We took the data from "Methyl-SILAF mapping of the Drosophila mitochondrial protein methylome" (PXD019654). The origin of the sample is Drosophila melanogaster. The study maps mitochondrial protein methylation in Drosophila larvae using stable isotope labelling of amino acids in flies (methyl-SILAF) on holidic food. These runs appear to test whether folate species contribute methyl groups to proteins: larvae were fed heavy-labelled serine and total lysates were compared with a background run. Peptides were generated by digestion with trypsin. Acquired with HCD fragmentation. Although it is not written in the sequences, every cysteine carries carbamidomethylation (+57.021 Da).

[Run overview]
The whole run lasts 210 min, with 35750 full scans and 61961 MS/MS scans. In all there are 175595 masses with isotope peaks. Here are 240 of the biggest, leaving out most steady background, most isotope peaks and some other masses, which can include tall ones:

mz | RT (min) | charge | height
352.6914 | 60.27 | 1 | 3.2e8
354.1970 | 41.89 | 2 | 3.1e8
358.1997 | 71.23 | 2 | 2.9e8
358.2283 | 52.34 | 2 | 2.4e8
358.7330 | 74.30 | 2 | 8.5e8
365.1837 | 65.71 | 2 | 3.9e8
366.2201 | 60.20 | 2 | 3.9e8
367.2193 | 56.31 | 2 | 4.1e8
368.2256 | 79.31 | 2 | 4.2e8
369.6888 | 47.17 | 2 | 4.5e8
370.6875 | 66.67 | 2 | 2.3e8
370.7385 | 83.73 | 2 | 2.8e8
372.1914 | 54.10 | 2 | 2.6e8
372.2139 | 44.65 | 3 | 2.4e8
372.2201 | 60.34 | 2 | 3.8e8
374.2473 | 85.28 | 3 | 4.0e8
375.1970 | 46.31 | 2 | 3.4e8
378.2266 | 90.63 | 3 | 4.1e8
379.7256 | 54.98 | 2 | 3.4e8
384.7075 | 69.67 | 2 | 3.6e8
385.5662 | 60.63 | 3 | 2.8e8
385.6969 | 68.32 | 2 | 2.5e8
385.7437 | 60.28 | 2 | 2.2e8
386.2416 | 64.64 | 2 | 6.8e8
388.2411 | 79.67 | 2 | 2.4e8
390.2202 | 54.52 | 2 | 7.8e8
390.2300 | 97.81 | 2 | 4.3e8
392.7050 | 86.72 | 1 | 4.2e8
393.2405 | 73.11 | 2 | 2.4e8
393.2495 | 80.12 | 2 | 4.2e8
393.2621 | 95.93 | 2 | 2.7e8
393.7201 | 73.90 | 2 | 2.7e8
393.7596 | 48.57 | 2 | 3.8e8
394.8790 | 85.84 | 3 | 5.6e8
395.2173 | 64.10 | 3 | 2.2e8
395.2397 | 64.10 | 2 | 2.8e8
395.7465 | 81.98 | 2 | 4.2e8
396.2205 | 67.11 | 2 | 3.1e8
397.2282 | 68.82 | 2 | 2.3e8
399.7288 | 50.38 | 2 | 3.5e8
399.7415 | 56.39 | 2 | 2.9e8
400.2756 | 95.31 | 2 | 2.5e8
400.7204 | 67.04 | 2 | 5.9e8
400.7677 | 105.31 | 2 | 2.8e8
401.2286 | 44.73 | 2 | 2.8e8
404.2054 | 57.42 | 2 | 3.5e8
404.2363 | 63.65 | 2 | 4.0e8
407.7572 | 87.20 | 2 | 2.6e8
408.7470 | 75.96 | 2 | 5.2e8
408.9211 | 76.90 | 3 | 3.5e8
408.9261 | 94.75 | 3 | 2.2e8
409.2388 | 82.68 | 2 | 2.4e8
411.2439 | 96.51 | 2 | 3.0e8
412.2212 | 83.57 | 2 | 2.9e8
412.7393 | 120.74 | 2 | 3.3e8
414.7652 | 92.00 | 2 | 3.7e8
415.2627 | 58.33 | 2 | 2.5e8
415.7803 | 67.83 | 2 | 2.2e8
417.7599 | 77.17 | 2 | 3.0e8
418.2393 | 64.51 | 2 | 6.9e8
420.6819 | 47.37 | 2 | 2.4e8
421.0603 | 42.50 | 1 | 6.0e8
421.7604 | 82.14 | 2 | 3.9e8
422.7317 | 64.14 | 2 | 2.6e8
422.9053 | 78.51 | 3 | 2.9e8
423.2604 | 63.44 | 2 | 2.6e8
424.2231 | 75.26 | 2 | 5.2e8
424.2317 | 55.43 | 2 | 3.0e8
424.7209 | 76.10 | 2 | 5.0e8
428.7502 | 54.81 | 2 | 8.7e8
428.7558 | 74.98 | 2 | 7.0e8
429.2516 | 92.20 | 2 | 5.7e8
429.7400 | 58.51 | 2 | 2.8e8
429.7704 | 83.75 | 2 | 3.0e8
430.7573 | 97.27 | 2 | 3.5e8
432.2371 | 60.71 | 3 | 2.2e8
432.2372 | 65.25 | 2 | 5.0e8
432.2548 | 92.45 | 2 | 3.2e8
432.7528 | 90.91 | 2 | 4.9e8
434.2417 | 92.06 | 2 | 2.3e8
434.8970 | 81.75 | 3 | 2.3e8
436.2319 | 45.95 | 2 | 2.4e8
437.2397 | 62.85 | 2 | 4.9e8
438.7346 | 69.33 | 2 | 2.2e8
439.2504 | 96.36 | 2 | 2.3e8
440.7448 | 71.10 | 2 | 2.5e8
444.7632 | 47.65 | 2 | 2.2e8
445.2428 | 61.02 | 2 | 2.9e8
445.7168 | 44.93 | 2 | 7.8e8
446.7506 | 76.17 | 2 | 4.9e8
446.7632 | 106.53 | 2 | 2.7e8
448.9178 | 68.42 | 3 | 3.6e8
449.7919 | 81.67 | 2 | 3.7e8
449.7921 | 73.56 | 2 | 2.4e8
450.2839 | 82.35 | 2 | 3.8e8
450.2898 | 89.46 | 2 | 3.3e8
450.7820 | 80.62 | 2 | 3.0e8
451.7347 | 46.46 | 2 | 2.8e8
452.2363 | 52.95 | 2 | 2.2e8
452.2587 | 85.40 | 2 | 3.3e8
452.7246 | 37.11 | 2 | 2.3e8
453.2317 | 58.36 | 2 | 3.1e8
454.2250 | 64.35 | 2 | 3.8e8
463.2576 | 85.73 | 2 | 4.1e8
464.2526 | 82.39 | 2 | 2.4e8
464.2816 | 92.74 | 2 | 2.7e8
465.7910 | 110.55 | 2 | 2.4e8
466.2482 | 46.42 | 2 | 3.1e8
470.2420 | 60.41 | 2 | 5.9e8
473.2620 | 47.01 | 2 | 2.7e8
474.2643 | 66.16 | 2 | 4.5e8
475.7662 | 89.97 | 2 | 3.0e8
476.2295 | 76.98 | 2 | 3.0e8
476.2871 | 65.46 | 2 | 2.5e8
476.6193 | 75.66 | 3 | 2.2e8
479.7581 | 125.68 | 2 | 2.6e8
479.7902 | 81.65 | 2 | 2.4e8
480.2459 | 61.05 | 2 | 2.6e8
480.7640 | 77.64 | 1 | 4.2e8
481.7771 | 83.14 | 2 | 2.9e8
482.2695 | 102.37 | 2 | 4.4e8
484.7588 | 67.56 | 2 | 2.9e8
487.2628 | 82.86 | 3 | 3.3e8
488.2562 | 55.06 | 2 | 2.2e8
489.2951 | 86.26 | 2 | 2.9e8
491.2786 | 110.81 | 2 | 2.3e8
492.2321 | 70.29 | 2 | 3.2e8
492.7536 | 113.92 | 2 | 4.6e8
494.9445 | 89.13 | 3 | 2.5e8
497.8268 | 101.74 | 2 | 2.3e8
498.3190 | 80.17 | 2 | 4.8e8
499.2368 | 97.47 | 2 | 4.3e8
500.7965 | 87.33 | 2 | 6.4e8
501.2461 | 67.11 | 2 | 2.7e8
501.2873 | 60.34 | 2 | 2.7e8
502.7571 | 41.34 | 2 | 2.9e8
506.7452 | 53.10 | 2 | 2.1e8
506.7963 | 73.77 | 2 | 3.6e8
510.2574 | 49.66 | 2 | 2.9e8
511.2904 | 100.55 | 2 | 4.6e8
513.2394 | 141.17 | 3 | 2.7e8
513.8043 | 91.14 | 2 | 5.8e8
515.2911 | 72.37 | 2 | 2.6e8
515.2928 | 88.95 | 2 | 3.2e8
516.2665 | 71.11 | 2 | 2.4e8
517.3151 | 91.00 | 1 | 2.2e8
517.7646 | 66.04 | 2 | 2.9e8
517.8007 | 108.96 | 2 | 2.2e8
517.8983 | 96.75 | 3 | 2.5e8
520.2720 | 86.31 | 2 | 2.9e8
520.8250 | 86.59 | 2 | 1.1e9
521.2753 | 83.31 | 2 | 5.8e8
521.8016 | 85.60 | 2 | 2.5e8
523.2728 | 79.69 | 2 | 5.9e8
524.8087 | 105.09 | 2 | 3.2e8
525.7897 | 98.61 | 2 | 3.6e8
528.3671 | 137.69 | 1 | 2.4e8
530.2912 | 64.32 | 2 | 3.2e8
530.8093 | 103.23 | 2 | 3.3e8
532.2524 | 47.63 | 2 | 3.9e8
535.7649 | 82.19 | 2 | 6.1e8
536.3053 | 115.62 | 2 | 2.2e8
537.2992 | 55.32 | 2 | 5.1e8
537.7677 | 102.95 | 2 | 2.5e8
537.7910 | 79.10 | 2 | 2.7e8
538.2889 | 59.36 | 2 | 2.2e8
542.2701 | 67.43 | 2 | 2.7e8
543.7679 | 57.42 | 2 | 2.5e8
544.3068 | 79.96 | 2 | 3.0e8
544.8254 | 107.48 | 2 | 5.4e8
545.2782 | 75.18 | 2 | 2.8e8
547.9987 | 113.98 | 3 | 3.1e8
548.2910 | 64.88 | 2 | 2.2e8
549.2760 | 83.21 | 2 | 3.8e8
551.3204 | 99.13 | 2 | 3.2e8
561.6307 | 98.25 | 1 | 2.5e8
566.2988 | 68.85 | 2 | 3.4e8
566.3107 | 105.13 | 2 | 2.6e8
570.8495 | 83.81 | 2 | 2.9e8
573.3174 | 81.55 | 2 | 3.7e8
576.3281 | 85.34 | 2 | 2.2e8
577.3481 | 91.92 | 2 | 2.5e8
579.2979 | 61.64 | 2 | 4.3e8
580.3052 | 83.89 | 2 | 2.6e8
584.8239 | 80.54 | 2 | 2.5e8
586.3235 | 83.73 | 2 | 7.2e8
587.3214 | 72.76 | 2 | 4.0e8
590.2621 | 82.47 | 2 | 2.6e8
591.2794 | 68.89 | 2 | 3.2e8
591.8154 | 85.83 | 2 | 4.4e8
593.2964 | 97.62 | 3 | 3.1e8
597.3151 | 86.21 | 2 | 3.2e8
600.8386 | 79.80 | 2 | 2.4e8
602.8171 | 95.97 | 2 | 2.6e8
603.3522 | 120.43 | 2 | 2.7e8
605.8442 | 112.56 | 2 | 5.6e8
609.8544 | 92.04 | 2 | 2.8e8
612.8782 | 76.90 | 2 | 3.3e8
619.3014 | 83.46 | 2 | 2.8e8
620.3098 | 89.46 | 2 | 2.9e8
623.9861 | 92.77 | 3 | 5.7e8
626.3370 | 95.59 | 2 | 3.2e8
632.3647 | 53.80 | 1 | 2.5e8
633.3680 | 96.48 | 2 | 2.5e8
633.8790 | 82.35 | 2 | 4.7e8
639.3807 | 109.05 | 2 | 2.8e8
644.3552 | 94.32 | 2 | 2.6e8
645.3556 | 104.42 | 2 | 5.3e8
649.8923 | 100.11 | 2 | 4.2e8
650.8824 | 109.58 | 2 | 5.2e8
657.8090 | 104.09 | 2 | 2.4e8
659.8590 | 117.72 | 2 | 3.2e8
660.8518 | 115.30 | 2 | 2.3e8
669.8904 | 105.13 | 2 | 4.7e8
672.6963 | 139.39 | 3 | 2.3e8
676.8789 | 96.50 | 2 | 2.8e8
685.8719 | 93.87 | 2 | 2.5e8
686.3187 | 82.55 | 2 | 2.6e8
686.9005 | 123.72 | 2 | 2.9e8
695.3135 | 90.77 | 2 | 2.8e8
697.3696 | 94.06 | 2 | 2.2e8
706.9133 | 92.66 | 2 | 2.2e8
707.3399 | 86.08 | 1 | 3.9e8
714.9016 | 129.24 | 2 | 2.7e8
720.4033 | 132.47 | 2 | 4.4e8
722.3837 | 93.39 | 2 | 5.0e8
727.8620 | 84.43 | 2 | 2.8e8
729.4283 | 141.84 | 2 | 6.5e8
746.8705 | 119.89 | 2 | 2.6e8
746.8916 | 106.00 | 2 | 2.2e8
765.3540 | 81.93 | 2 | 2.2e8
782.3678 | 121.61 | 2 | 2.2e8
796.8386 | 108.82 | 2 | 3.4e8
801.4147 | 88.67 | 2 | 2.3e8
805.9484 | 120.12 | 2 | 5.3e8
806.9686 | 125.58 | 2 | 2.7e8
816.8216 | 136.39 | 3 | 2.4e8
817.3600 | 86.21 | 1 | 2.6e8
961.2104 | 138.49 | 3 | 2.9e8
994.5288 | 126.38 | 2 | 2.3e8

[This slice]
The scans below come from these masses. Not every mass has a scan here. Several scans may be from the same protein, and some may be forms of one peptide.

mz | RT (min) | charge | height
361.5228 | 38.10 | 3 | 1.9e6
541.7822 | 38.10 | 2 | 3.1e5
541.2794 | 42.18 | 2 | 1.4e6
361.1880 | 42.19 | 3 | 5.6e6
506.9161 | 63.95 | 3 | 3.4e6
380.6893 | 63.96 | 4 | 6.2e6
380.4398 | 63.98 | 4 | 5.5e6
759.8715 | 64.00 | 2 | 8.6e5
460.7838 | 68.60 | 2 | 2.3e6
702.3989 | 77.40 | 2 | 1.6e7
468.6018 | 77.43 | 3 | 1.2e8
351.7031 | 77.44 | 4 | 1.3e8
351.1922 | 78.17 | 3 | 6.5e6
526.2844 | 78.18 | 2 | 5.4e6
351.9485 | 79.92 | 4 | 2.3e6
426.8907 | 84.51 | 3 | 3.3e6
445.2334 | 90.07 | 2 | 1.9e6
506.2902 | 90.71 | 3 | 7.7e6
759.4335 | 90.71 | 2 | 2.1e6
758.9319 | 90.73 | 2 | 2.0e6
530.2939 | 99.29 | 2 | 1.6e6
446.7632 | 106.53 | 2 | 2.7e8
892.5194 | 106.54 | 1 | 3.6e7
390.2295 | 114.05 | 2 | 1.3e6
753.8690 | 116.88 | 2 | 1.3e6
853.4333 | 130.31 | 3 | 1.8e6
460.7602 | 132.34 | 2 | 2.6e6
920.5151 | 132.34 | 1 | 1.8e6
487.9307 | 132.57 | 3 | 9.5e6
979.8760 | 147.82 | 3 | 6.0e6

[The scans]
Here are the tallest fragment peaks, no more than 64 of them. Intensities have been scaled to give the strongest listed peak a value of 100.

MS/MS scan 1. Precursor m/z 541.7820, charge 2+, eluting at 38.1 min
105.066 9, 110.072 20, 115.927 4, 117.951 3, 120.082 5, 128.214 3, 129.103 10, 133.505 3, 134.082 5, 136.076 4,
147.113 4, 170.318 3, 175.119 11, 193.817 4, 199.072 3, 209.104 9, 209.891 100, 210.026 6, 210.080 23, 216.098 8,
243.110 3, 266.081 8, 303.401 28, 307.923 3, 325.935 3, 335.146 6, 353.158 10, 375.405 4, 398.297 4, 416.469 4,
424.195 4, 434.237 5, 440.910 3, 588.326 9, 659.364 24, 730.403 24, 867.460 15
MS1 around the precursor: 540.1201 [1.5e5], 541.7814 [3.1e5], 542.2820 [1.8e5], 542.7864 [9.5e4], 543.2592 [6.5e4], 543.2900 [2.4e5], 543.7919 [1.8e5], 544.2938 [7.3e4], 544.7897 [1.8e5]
Assignment: SQHAAHYIR [99%]
Protein: LD15586p (l(2)k09913, Q7K274)
Peak labels: 110.072 imm H, 136.076 imm Y, 175.119 y(1)+, 199.072 b(2)-NH3+, 216.098 b(2)+, 335.146 b(3)-H2O+, 353.158 b(3)+, 424.195 b(4)+, 434.237 y(7)++, 588.326 y(4)+, 659.364 y(5)+, 730.403 y(6)+, 867.460 y(7)+

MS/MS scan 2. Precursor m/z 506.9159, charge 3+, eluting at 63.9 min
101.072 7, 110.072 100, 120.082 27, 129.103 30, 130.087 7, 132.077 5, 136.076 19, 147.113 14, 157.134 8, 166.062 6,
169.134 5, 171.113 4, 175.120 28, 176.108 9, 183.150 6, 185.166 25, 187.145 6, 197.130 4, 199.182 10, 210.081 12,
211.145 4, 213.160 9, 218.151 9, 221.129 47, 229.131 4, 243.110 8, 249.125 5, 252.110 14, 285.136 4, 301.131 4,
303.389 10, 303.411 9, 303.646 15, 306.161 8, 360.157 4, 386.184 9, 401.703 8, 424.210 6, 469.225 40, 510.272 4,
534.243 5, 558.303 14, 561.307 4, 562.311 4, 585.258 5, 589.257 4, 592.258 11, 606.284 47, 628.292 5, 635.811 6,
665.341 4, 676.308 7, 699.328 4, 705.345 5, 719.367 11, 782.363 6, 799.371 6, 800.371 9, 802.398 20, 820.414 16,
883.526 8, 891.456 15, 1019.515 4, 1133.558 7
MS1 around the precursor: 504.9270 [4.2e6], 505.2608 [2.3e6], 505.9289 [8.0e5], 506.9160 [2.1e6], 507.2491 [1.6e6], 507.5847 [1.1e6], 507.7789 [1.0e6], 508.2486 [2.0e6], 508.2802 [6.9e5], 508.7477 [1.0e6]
Assignment: TFHNQATIHYMR [99%]
Protein: LD15586p (l(2)k09913, Q7K274)
Peak labels: 101.072 imm Q, 110.072 imm H, 120.082 imm F, 136.076 imm Y, 175.120 y(1)+, 221.129 a(2)+, 243.110 internal NQ, 249.125 b(2)+, 252.110 internal HN, 285.136 internal FH, 301.131 internal HY, 303.646 y(4)++, 306.161 y(2)+, 386.184 b(3)+, 401.703 y(6)-H2O++, 424.210 y(10)+++, 469.225 y(3)+, 589.257 y(4)-NH3+, 606.284 y(4)+, 628.292 b(5)+, 635.811 y(10)++, 699.328 b(6)+, 719.367 y(5)+, 782.363 b(7)-H2O+, 800.371 b(7)+, 820.414 y(6)+, 891.456 y(7)+, 1019.515 y(8)+, 1133.558 y(9)+

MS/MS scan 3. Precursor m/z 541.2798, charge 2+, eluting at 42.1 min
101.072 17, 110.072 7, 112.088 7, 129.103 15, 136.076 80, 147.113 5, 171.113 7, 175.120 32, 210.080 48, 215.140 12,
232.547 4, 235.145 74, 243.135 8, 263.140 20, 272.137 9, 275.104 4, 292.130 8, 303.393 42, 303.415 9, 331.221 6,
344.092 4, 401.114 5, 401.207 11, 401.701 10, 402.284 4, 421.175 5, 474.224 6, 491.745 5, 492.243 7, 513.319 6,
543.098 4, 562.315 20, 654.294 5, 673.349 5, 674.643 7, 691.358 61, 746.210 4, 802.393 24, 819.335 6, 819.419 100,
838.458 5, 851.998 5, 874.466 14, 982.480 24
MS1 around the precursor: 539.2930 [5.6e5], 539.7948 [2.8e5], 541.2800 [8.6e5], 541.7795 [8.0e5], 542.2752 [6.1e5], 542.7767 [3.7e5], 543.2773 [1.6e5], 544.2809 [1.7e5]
Assignment: VYQECVKR [99%]
Protein: TP53-regulated inhibitor of apoptosis 1 (Triap1, A1ZAX2)
Peak labels: 101.072 imm Q, 112.088 imm R-NH3, 136.076 imm Y, 175.120 y(1)+, 235.145 a(2)+, 263.140 b(2)+, 292.130 internal YQ, 401.207 y(6)-H2O++, 401.701 y(6)-NH3++, 402.284 y(3)+, 421.175 internal YQE, 491.745 y(7)++, 562.315 y(4)+, 673.349 y(5)-H2O+, 691.358 y(5)+, 802.393 y(6)-NH3+, 819.419 y(6)+, 982.480 y(7)+

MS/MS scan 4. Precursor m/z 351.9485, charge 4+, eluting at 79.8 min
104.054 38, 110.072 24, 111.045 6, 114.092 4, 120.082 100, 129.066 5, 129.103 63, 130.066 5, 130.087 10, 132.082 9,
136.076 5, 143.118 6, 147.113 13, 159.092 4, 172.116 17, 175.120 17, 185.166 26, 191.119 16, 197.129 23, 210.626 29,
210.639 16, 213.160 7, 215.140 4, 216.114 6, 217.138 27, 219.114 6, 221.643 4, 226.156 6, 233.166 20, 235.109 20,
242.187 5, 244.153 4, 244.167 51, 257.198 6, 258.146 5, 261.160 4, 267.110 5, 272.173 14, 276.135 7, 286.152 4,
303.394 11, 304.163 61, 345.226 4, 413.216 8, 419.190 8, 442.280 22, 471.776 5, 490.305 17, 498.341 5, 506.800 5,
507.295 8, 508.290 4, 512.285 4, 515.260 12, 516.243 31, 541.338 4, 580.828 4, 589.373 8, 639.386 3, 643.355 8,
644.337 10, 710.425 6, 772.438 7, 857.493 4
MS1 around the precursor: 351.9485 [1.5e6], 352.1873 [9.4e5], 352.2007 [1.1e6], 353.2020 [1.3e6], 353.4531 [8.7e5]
Assignment: MIFAGLKKPN(+0.98)ER [99%]
Protein: Cytochrome c-2 (Cyt-c-p, P84029)
Peak labels: 104.054 imm M, 120.082 imm F, 175.120 y(1)+, 217.138 a(2)+, 258.146 y(6)+++, 276.135 internal FAG, 286.152 y(2)-H2O+, 304.163 y(2)+, 419.190 y(3)+, 471.776 y(8)++, 507.295 y(9)++, 516.243 y(4)+, 580.828 y(10)++, 644.337 y(5)+, 772.438 y(6)+

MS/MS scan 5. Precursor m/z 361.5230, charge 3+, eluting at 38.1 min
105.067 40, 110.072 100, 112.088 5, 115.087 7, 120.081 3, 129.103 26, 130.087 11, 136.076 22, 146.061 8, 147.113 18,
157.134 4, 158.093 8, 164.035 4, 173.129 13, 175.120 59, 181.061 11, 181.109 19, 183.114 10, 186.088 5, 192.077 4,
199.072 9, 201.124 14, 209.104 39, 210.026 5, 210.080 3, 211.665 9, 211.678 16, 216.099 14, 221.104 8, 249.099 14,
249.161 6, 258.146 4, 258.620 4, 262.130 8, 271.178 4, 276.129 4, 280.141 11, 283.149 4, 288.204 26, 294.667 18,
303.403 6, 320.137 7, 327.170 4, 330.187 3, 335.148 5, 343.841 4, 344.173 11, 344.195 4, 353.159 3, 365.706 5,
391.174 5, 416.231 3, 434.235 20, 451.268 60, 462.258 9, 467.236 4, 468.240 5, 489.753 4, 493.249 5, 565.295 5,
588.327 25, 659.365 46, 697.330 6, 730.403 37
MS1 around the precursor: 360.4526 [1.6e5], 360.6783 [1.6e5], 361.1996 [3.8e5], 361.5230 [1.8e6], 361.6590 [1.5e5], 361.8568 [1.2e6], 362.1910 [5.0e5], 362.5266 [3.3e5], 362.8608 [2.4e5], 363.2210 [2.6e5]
The same neutral mass as scan 1, in a different charge state and at about the same time. Recurring here: scan 1's b(2)+, b(3)+, y(1)+, y(4)+, y(5)+, y(6)+ and y(7)++.
Assignment: SQHAAHYIR [99%]
Protein: LD15586p (l(2)k09913, Q7K274)
Peak labels: 110.072 imm H, 112.088 imm R-NH3, 136.076 imm Y, 158.093 y(1)-NH3+, 175.120 y(1)+, 181.109 internal HA-CO, 199.072 b(2)-NH3+, 209.104 internal HA, 216.099 b(2)+, 271.178 y(2)-NH3+, 280.141 internal HAA, 288.204 y(2)+, 294.667 y(4)++, 330.187 y(5)++, 335.148 b(3)-H2O+, 353.159 b(3)+, 365.706 y(6)++, 434.235 y(7)++, 451.268 y(3)+, 489.753 y(8)-NH3++, 588.327 y(4)+, 659.365 y(5)+, 730.403 y(6)+

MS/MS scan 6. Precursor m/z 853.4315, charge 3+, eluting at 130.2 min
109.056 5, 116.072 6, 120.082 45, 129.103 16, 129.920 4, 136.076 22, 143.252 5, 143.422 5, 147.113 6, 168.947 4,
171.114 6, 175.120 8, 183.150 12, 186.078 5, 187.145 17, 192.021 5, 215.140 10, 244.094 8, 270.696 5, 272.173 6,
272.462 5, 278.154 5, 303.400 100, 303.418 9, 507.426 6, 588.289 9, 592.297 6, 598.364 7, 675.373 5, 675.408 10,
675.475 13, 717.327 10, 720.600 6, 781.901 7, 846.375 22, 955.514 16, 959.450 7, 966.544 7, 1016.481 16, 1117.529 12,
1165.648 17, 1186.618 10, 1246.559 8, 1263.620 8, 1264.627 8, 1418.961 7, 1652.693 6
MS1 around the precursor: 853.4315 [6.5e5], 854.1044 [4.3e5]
Assignment: KIDLQEIDPIFETGLEENNANR [99%]
Protein: TP53-regulated inhibitor of apoptosis 1 (Triap1, A1ZAX2)
Peak labels: 120.082 imm F, 175.120 y(1)+, 588.289 y(5)+, 598.364 b(5)+, 717.327 y(6)+, 846.375 y(7)+, 955.514 b(8)+, 959.450 y(8)+, 1016.481 y(9)+, 1117.529 y(10)+, 1165.648 b(10)+, 1246.559 y(11)+

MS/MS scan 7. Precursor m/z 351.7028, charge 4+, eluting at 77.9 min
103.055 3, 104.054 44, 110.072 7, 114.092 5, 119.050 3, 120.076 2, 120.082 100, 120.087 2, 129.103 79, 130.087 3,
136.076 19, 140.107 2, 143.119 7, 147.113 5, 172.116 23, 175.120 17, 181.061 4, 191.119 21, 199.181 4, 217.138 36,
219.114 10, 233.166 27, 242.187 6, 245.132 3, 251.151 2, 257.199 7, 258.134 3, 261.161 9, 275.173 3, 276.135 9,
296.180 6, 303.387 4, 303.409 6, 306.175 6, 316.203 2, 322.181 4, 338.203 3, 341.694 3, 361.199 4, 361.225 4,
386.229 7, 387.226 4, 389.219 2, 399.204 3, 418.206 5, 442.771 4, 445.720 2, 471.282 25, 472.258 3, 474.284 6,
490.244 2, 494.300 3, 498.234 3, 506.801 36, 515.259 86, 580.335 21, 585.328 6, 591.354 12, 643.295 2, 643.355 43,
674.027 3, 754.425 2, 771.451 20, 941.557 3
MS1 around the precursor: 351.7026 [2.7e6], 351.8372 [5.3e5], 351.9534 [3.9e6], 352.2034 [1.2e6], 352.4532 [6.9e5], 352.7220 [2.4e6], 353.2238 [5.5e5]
Compared with scan 4, the neutral mass is about 0.98 Da lighter. The peaks in common include that scan's y(1)+. Shifted by that mass, divided by the ion's charge: that scan's y(3)+ to 418.206, y(4)+ to 515.259, y(5)+ to 643.355, y(6)+ to 771.451, y(8)++ to 471.282.
Assignment: MIFAGLKKPNER [99%]
Protein: Cytochrome c-2 (Cyt-c-p, P84029)
Peak labels: 104.054 imm M, 120.082 imm F, 175.120 y(1)+, 191.119 internal FA-CO, 217.138 a(2)+, 219.114 internal FA, 233.166 internal IF-CO, 242.187 internal LK, 245.132 b(2)+, 257.199 internal KK, 258.134 y(4)++, 261.161 internal IF, 276.135 internal FAG, 322.181 y(5)++, 338.203 y(9)+++, 386.229 y(6)++, 387.226 y(10)+++, 389.219 internal IFAG, 418.206 y(3)+, 442.771 y(7)++, 471.282 y(8)++, 498.234 y(4)-NH3+, 506.801 y(9)++, 515.259 y(4)+, 580.335 y(10)++, 643.355 y(5)+, 754.425 y(6)-NH3+, 771.451 y(6)+, 941.557 y(8)+

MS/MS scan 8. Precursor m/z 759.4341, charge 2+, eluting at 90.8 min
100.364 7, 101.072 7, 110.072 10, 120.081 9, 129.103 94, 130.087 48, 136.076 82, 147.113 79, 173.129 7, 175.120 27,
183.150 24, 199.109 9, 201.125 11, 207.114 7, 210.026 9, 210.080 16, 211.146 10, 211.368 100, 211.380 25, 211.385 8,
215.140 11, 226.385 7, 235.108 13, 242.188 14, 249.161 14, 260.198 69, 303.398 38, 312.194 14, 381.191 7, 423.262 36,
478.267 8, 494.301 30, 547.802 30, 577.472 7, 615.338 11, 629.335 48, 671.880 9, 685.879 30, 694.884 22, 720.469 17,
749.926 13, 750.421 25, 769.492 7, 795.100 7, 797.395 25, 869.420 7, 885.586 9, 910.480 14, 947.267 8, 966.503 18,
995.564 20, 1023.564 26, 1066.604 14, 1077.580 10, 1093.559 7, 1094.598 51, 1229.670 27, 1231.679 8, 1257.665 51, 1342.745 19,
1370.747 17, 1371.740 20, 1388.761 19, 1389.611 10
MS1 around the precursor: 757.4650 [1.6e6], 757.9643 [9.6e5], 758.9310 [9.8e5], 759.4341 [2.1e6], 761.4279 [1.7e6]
Assignment: KPNERGDLIAYLK at M+1 [99%]
Protein: Cytochrome c-2 (Cyt-c-p, P84029)
Peak labels: 129.103 y(1)-H2O+, 130.087 y(1)-NH3+, 136.076 imm Y, 147.113 y(1)+, 207.114 internal AY-CO, 235.108 internal AY, 242.188 y(2)-H2O+, 260.198 y(2)+, 423.262 y(3)+, 494.301 y(4)+, 547.802 b(10)++, 629.335 b(11)++, 685.879 b(12)++, 694.884 y(12)++, 720.469 y(6)+, 749.926 precursor-H2O++, 750.421 precursor-NH3++, 797.395 b(7)+, 910.480 b(8)+, 995.564 a(9)+, 1023.564 b(9)+, 1066.604 a(10)+, 1077.580 b(10)-NH3+, 1094.598 b(10)+, 1229.670 a(11)+, 1257.665 b(11)+, 1342.745 a(12)+, 1370.747 b(12)+, 1371.740 y(12)-NH3+, 1388.761 y(12)+

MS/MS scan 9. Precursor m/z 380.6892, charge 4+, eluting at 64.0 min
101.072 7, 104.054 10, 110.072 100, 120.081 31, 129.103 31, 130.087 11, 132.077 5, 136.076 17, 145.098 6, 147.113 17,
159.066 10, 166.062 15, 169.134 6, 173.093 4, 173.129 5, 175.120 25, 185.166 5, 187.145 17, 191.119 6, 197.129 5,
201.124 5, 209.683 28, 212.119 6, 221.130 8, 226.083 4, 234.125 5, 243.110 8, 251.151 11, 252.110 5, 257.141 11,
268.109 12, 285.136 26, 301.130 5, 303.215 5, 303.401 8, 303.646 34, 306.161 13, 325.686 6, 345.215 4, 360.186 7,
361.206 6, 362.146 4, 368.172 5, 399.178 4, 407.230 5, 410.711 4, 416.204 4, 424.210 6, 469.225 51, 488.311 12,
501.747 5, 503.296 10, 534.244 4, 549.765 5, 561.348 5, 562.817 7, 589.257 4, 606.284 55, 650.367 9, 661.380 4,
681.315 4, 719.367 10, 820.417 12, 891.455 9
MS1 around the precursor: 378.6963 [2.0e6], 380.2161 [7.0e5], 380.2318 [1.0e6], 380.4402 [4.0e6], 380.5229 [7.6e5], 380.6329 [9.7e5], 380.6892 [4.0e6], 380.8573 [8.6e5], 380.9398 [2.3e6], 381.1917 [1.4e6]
Assignment: TFHNQATIHYMR at M+1 [99%]
Protein: LD15586p (l(2)k09913, Q7K274)
Peak labels: 101.072 imm Q, 104.054 imm M, 110.072 imm H, 120.081 imm F, 136.076 imm Y, 145.098 internal AT-CO, 173.093 internal AT, 175.120 y(1)+, 221.130 a(2)+, 243.110 internal NQ, 251.151 internal IH, 252.110 internal HN, 257.141 internal FH-CO, 285.136 internal FH, 301.130 internal HY, 303.646 y(4)++, 306.161 y(2)+, 360.186 y(5)++, 368.172 b(3)-H2O+, 399.178 internal FHN, 410.711 y(6)++, 424.210 y(10)+++, 469.225 y(3)+, 501.747 y(8)-NH3++, 589.257 y(4)-NH3+, 606.284 y(4)+, 681.315 b(6)-H2O+, 719.367 y(5)+, 820.417 y(6)+, 891.455 y(7)+

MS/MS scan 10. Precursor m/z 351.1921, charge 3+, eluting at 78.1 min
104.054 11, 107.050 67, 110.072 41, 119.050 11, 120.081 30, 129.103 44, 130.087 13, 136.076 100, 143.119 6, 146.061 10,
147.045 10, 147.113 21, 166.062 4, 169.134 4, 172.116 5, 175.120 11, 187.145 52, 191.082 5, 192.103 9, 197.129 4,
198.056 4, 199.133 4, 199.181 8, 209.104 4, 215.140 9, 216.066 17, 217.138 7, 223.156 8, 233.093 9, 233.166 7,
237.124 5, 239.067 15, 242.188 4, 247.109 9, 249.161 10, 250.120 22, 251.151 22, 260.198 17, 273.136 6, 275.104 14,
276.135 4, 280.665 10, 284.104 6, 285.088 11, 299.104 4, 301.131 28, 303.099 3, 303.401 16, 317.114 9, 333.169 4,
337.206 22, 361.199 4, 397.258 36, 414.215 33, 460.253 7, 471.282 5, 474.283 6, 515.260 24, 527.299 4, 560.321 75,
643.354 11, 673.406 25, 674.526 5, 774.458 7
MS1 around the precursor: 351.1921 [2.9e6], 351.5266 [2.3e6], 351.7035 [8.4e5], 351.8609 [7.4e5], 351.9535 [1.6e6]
Assignment: NYTLYHLK [99%]
Protein: LD15586p (l(2)k09913, Q7K274)
Peak labels: 110.072 imm H, 129.103 y(1)-H2O+, 130.087 y(1)-NH3+, 136.076 imm Y, 147.113 y(1)+, 199.133 y(3)++, 242.188 y(2)-H2O+, 250.120 a(2)+, 260.198 y(2)+, 280.665 y(4)++, 337.206 y(5)++, 397.258 y(3)+, 414.215 internal LYH, 460.253 y(7)-H2O++, 515.260 internal TLYH, 527.299 internal LYHL, 560.321 y(4)+, 673.406 y(5)+, 774.458 y(6)+

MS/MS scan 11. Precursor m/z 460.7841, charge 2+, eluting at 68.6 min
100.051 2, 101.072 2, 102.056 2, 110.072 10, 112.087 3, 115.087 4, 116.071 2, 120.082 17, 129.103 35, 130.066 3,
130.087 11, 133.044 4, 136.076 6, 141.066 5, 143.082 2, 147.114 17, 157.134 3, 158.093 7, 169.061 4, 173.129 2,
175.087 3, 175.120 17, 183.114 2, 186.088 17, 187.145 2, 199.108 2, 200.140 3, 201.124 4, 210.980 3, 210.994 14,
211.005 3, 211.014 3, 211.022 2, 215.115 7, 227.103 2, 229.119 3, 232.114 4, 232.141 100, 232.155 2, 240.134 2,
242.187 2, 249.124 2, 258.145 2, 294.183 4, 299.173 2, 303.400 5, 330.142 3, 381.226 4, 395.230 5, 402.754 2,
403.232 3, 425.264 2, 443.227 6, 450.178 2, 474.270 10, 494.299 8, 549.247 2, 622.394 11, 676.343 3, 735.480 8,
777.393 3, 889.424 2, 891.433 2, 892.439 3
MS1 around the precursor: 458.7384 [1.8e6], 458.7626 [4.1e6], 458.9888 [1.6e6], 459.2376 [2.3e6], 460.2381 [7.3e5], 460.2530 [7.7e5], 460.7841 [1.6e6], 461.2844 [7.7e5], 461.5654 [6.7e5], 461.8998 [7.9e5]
Assignment: ANIKVTFK [99%]
Protein: LD15586p (l(2)k09913, Q7K274)
Peak labels: 120.082 imm F, 129.103 y(1)-H2O+, 130.087 y(1)-NH3+, 147.114 y(1)+, 158.093 a(2)+, 169.061 b(2)-NH3+, 186.088 b(2)+, 294.183 y(2)+, 299.173 b(3)+, 395.230 y(3)+, 425.264 y(7)++, 494.299 y(4)+, 622.394 y(5)+, 735.480 y(6)+

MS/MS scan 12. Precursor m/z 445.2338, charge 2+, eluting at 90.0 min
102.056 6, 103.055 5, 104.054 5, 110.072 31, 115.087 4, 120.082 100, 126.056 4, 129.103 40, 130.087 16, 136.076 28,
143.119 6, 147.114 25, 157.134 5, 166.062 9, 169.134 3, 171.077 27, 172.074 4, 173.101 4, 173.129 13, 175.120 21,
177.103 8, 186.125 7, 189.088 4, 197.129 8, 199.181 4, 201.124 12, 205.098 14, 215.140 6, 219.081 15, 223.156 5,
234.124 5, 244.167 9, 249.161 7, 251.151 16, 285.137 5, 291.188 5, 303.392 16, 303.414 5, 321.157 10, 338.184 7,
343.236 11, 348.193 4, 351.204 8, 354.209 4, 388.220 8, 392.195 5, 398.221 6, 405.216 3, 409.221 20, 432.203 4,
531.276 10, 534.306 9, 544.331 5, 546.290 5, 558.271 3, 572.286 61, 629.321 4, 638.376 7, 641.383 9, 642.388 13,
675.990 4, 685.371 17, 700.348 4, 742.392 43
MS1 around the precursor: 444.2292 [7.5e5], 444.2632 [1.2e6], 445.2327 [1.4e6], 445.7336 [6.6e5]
Assignment: FGIYAYR [99%]
Protein: Chitinase-like protein Idgf5 (Idgf5, Q8T0R7)
Peak labels: 120.082 imm F, 136.076 imm Y, 175.120 y(1)+, 177.103 a(2)+, 205.098 b(2)+, 321.157 y(2)-NH3+, 338.184 y(2)+, 348.193 internal IYA, 392.195 y(3)-NH3+, 405.216 internal GIYA, 409.221 y(3)+, 572.286 y(4)+, 685.371 y(5)+, 742.392 y(6)+

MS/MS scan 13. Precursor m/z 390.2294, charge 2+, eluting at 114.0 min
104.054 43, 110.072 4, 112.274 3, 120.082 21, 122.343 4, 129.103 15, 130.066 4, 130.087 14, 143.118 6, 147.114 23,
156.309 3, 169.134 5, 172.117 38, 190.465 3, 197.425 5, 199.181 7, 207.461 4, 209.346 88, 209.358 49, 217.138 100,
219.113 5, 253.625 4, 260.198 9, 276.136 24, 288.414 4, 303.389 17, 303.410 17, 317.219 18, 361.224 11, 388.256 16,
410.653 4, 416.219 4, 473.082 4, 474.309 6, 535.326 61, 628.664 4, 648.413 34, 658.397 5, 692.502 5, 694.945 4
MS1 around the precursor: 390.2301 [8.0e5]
Assignment: MIFAGLK [99%]
Protein: Cytochrome c-2 (Cyt-c-p, P84029)
Peak labels: 104.054 imm M, 120.082 imm F, 129.103 y(1)-H2O+, 130.087 y(1)-NH3+, 147.114 y(1)+, 217.138 a(2)+, 219.113 internal FA, 260.198 y(2)+, 276.136 internal FAG, 317.219 y(3)+, 388.256 y(4)+, 535.326 y(5)+, 648.413 y(6)+

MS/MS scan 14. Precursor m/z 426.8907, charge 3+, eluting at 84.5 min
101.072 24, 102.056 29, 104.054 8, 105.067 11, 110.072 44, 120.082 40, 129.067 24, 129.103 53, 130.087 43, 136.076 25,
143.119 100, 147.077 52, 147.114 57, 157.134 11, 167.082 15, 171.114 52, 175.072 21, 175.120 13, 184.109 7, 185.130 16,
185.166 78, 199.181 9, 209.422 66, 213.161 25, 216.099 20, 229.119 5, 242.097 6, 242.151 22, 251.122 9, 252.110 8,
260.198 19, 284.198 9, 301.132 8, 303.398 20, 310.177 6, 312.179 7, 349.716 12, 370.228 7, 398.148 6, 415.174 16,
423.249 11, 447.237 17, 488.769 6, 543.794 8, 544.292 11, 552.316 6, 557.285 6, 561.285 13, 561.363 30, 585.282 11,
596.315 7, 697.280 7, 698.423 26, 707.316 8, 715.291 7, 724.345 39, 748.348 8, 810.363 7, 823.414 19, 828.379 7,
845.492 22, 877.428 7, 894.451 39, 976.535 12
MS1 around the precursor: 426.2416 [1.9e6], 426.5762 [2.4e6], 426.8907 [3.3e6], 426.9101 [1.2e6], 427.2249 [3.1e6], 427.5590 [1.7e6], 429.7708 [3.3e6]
Assignment: SSQMFHSTLLK [99%]
Protein: LD15586p (l(2)k09913, Q7K274)
Peak labels: 101.072 imm Q, 104.054 imm M, 110.072 imm H, 120.082 imm F, 129.103 y(1)-H2O+, 130.087 y(1)-NH3+, 147.077 a(2)+, 147.114 y(1)+, 175.072 b(2)+, 260.198 y(2)+, 349.716 y(6)++, 423.249 y(7)++, 488.769 y(8)++, 543.794 y(9)-H2O++, 544.292 y(9)-NH3++, 561.363 y(5)+, 596.315 y(10)++, 698.423 y(6)+, 845.492 y(7)+, 976.535 y(8)+
Further peaks fit a co-eluting peptide: VLAVAVYNHYK [z=3] - 213.161 b(2)+, 284.198 b(3)+, 310.177 y(2)+, 447.237 y(3)+, 724.345 y(5)+, 823.414 y(6)+, 894.451 y(7)+

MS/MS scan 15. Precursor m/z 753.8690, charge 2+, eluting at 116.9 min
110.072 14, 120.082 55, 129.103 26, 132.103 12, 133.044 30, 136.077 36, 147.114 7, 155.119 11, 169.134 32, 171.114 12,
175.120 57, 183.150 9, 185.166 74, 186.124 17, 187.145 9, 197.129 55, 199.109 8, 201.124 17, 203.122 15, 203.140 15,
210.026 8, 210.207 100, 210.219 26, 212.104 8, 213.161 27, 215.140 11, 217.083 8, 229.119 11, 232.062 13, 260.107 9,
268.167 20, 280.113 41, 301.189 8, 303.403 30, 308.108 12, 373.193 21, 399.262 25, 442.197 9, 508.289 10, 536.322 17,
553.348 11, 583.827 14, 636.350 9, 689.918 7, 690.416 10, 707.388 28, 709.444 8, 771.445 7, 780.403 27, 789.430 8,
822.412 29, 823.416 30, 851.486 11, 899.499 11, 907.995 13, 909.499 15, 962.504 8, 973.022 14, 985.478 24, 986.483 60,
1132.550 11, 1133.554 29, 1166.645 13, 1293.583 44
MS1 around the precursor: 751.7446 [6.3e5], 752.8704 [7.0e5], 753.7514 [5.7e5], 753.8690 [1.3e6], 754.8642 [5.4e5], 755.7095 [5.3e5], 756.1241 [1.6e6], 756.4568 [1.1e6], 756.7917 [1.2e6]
Assignment: LVCFYDAQSFVR at M+2 [99%]
Protein: Chitinase-like protein Idgf5 (Idgf5, Q8T0R7)
Peak labels: 120.082 imm F, 133.044 imm C(cam), 136.077 imm Y, 175.120 y(1)+, 185.166 a(2)+, 213.161 b(2)+, 373.193 b(3)+, 508.289 y(4)+, 636.350 y(5)+, 707.388 y(6)+, 822.412 y(7)+, 823.416 y(7)+ isotope, 985.478 y(8)+, 986.483 y(8)+ isotope, 1132.550 y(9)+, 1133.554 y(9)+ isotope

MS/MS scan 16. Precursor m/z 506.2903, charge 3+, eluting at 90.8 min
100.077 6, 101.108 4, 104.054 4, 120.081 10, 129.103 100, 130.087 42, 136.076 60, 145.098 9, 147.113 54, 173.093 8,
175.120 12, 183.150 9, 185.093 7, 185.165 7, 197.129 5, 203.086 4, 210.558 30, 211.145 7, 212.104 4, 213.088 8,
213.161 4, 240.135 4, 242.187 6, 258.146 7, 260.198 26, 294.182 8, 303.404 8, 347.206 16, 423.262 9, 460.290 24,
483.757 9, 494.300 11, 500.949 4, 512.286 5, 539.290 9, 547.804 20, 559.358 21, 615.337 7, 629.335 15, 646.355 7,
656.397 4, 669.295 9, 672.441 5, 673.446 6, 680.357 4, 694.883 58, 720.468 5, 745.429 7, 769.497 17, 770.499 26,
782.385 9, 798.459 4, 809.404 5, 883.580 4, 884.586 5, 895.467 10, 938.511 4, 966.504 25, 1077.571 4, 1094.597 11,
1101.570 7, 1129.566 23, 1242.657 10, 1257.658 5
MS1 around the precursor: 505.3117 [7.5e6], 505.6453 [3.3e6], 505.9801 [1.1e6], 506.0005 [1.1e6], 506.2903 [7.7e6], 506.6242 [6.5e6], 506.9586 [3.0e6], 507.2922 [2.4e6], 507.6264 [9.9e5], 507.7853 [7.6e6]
Assignment: KPNERGDLIAYLK [99%]
Protein: Cytochrome c-2 (Cyt-c-p, P84029)
Peak labels: 101.108 a(1)+, 129.103 y(1)-H2O+, 130.087 y(1)-NH3+, 136.076 imm Y, 147.113 y(1)+, 242.187 y(2)-H2O+, 260.198 y(2)+, 423.262 y(3)+, 494.300 y(4)+, 512.286 b(9)++, 539.290 b(10)-NH3++, 547.804 b(10)++, 629.335 b(11)++, 646.355 y(11)++, 669.295 internal PNERGD, 694.883 y(12)++, 720.468 y(6)+, 1077.571 b(10)-NH3+, 1094.597 b(10)+, 1257.658 b(11)+

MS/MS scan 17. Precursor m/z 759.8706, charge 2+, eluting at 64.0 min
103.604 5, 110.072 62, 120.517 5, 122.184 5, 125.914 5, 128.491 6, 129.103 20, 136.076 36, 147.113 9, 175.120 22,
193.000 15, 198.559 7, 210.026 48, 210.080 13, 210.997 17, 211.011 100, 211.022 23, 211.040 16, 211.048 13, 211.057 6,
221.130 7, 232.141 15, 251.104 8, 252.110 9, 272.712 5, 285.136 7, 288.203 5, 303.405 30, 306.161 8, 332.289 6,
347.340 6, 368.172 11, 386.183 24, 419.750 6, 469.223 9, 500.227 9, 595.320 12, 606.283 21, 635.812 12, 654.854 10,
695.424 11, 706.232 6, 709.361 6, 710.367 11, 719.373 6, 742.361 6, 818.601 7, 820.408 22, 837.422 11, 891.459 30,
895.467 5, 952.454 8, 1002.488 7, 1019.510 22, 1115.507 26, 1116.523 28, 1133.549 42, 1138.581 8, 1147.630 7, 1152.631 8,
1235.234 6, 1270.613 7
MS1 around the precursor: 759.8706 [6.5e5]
Same neutral mass as scan 2, at another charge and at about the same time. Recurring here: scan 2's y(3)+, y(4)+, y(5)+, y(6)+, y(7)+, y(8)+, y(9)+ and y(10)++.
Assignment: TFHNQATIHYMR [99%]
Protein: LD15586p (l(2)k09913, Q7K274)
Peak labels: 110.072 imm H, 136.076 imm Y, 175.120 y(1)+, 221.130 a(2)+, 252.110 internal HN, 285.136 internal FH, 306.161 y(2)+, 368.172 b(3)-H2O+, 386.183 b(3)+, 469.223 y(3)+, 500.227 b(4)+, 606.283 y(4)+, 635.812 y(10)++, 719.373 y(5)+, 820.408 y(6)+, 891.459 y(7)+, 1002.488 y(8)-NH3+, 1019.510 y(8)+, 1116.523 y(9)-NH3+, 1133.549 y(9)+, 1270.613 y(10)+

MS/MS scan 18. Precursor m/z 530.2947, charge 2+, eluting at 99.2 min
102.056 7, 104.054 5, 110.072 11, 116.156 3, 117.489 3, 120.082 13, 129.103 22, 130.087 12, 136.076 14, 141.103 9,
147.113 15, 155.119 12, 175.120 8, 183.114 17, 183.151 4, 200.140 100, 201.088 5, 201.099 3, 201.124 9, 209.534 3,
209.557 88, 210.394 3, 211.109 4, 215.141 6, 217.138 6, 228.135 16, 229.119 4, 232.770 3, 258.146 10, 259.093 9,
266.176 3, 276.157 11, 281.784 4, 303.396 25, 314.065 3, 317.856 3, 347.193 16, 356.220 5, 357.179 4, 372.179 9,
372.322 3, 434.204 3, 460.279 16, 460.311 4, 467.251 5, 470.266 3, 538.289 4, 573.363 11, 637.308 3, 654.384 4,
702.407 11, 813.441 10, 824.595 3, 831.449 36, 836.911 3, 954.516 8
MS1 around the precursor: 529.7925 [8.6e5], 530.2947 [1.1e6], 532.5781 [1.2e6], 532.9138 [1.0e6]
Assignment: NIEEILAEK at M+1 [99%]
Protein: LP13032p (Q6NMW4)
Peak labels: 102.056 imm E, 129.103 y(1)-H2O+, 130.087 y(1)-NH3+, 147.113 y(1)+, 200.140 a(2)+, 201.088 internal AE, 211.109 b(2)-NH3+, 228.135 b(2)+, 258.146 y(2)-H2O+, 259.093 internal EE, 276.157 y(2)+, 347.193 y(3)+, 356.220 internal EIL, 357.179 b(3)+, 372.179 internal IEE, 460.279 y(4)+, 573.363 y(5)+, 702.407 y(6)+, 813.441 y(7)-H2O+, 831.449 y(7)+

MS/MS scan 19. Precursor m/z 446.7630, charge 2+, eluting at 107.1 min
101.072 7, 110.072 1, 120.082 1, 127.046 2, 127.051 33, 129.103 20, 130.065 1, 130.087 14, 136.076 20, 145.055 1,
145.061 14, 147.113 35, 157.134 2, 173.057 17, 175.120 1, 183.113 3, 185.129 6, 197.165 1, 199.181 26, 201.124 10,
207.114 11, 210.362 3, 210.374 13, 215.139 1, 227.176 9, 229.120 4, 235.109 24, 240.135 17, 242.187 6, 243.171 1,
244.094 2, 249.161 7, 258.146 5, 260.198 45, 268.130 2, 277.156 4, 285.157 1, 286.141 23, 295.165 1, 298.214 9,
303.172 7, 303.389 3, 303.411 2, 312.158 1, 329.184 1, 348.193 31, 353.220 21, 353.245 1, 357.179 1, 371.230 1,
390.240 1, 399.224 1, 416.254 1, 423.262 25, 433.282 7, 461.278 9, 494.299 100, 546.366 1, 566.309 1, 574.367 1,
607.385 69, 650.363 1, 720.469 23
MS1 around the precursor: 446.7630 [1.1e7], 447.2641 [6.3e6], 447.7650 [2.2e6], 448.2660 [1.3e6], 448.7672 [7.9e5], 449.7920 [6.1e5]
Relative to scan 16, this peptide measures about 624.34 Da lighter. The peaks in common include scan 16's y(1)+, y(2)+, y(3)+, y(4)+ and y(6)+.
Assignment: GDLIAYLK [99%]
Protein: Cytochrome c-2 (Cyt-c-p, P84029)
Peak labels: 129.103 y(1)-H2O+, 130.087 y(1)-NH3+, 136.076 imm Y, 145.061 a(2)+, 147.113 y(1)+, 157.134 internal IA-CO, 173.057 b(2)+, 185.129 internal IA, 199.181 internal LI-CO, 201.124 internal DL-CO, 207.114 internal AY-CO, 227.176 internal LI, 229.120 internal DL, 235.109 internal AY, 242.187 y(2)-H2O+, 243.171 y(2)-NH3+, 249.161 internal YL-CO, 258.146 a(3)+, 260.198 y(2)+, 268.130 b(3)-H2O+, 277.156 internal YL, 286.141 b(3)+, 298.214 internal LIA, 348.193 internal IAY, 371.230 a(4)+, 399.224 b(4)+, 423.262 y(3)+, 461.278 internal LIAY, 494.299 y(4)+, 607.385 y(5)+, 720.469 y(6)+

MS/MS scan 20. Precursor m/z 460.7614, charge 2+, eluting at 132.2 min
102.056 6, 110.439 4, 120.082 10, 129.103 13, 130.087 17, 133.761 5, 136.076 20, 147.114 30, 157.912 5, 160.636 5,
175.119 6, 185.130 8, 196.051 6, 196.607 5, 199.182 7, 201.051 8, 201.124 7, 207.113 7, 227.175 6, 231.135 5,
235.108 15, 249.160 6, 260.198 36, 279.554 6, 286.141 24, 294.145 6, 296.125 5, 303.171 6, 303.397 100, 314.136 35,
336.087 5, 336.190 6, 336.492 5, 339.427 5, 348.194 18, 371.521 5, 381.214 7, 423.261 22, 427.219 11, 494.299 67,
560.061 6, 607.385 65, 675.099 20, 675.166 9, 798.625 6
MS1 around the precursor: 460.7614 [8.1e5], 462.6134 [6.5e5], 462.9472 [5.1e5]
Against scan 19, the neutral mass is about 28.00 Da heavier. Shared peaks include scan 19's y(1)+, y(2)+, y(3)+, y(4)+ and y(5)+. Shifted by that mass: that scan's b(2)+ to 201.051, b(3)+ to 314.136, b(4)+ to 427.219.
Assignment: (+27.99)-GDLIAYLK [85%]
Protein: Cytochrome c-2 (Cyt-c-p, P84029)
Peak labels: 129.103 y(1)-H2O+, 130.087 y(1)-NH3+, 136.076 imm Y, 147.114 y(1)+, 185.130 internal IA, 199.182 internal LI-CO, 201.051 b(2)+, 207.113 internal AY-CO, 227.175 internal LI, 235.108 internal AY, 260.198 y(2)+, 286.141 a(3)+, 296.125 b(3)-H2O+, 314.136 b(3)+, 348.194 internal IAY, 423.261 y(3)+, 427.219 b(4)+, 494.299 y(4)+, 607.385 y(5)+

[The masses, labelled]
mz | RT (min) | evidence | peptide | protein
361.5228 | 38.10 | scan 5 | SQHAAHYIR | LD15586p (Q7K274)
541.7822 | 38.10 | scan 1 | SQHAAHYIR | LD15586p (Q7K274)
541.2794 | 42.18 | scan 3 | VYQECVKR | Triap1
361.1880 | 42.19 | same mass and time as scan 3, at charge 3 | VYQECVKR | Triap1
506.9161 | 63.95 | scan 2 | TFHNQATIHYMR | LD15586p (Q7K274)
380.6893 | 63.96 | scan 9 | TFHNQATIHYMR at M+1 | LD15586p (Q7K274)
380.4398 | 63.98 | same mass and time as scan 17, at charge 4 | TFHNQATIHYMR | LD15586p (Q7K274)
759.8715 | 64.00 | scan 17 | TFHNQATIHYMR | LD15586p (Q7K274)
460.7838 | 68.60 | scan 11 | ANIKVTFK | LD15586p (Q7K274)
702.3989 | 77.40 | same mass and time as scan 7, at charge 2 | MIFAGLKKPNER | Cyt-c-p
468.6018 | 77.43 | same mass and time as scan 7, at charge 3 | MIFAGLKKPNER | Cyt-c-p
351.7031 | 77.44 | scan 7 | MIFAGLKKPNER | Cyt-c-p
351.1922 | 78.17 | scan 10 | NYTLYHLK | LD15586p (Q7K274)
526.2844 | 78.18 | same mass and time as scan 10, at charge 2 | NYTLYHLK | LD15586p (Q7K274)
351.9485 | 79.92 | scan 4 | MIFAGLKKPN(+0.98)ER | Cyt-c-p
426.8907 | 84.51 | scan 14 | SSQMFHSTLLK | LD15586p (Q7K274)
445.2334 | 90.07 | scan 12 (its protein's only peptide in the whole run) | FGIYAYR | Idgf5 (rests on one peptide)
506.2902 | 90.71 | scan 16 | KPNERGDLIAYLK | Cyt-c-p
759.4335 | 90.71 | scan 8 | KPNERGDLIAYLK at M+1 | Cyt-c-p
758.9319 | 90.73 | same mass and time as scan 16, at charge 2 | KPNERGDLIAYLK | Cyt-c-p
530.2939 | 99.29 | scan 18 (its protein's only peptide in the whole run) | NIEEILAEK at M+1 | LP13032p (Q6NMW4) (rests on one peptide)
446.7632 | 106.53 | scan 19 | GDLIAYLK | Cyt-c-p
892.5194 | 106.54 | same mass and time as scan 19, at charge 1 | GDLIAYLK | Cyt-c-p
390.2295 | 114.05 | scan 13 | MIFAGLK | Cyt-c-p
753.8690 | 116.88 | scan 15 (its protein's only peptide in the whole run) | LVCFYDAQSFVR at M+2 | Idgf5 (rests on one peptide)
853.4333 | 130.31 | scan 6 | KIDLQEIDPIFETGLEENNANR | Triap1
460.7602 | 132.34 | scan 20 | (+27.99)-GDLIAYLK | Cyt-c-p
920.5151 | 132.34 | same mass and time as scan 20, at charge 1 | (+27.99)-GDLIAYLK | Cyt-c-p
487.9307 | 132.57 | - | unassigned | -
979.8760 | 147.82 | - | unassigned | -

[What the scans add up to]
- Scans 1, 2, 5, 9, 10, 11, 14 and 17: 5 peptides of LD15586p (l(2)k09913, Q7K274). These scans cover residues 280-310, 339-346 and 351-359 of its 389 residues.
- Scans 3 and 6: 2 peptides of TP53-regulated inhibitor of apoptosis 1 (Triap1, A1ZAX2). These scans cover residues 43-50 and 56-77 of its 88 residues.
- Scans 4, 7, 8, 13, 16, 19 and 20: 4 peptides of Cytochrome c-2 (Cyt-c-p, P84029). These scans cover residues 85-104 of its 108 residues.
- Scans 12 and 15: 2 peptides of Chitinase-like protein Idgf5 (Idgf5, Q8T0R7). These scans cover residues 31-42 and 374-380 of its 444 residues.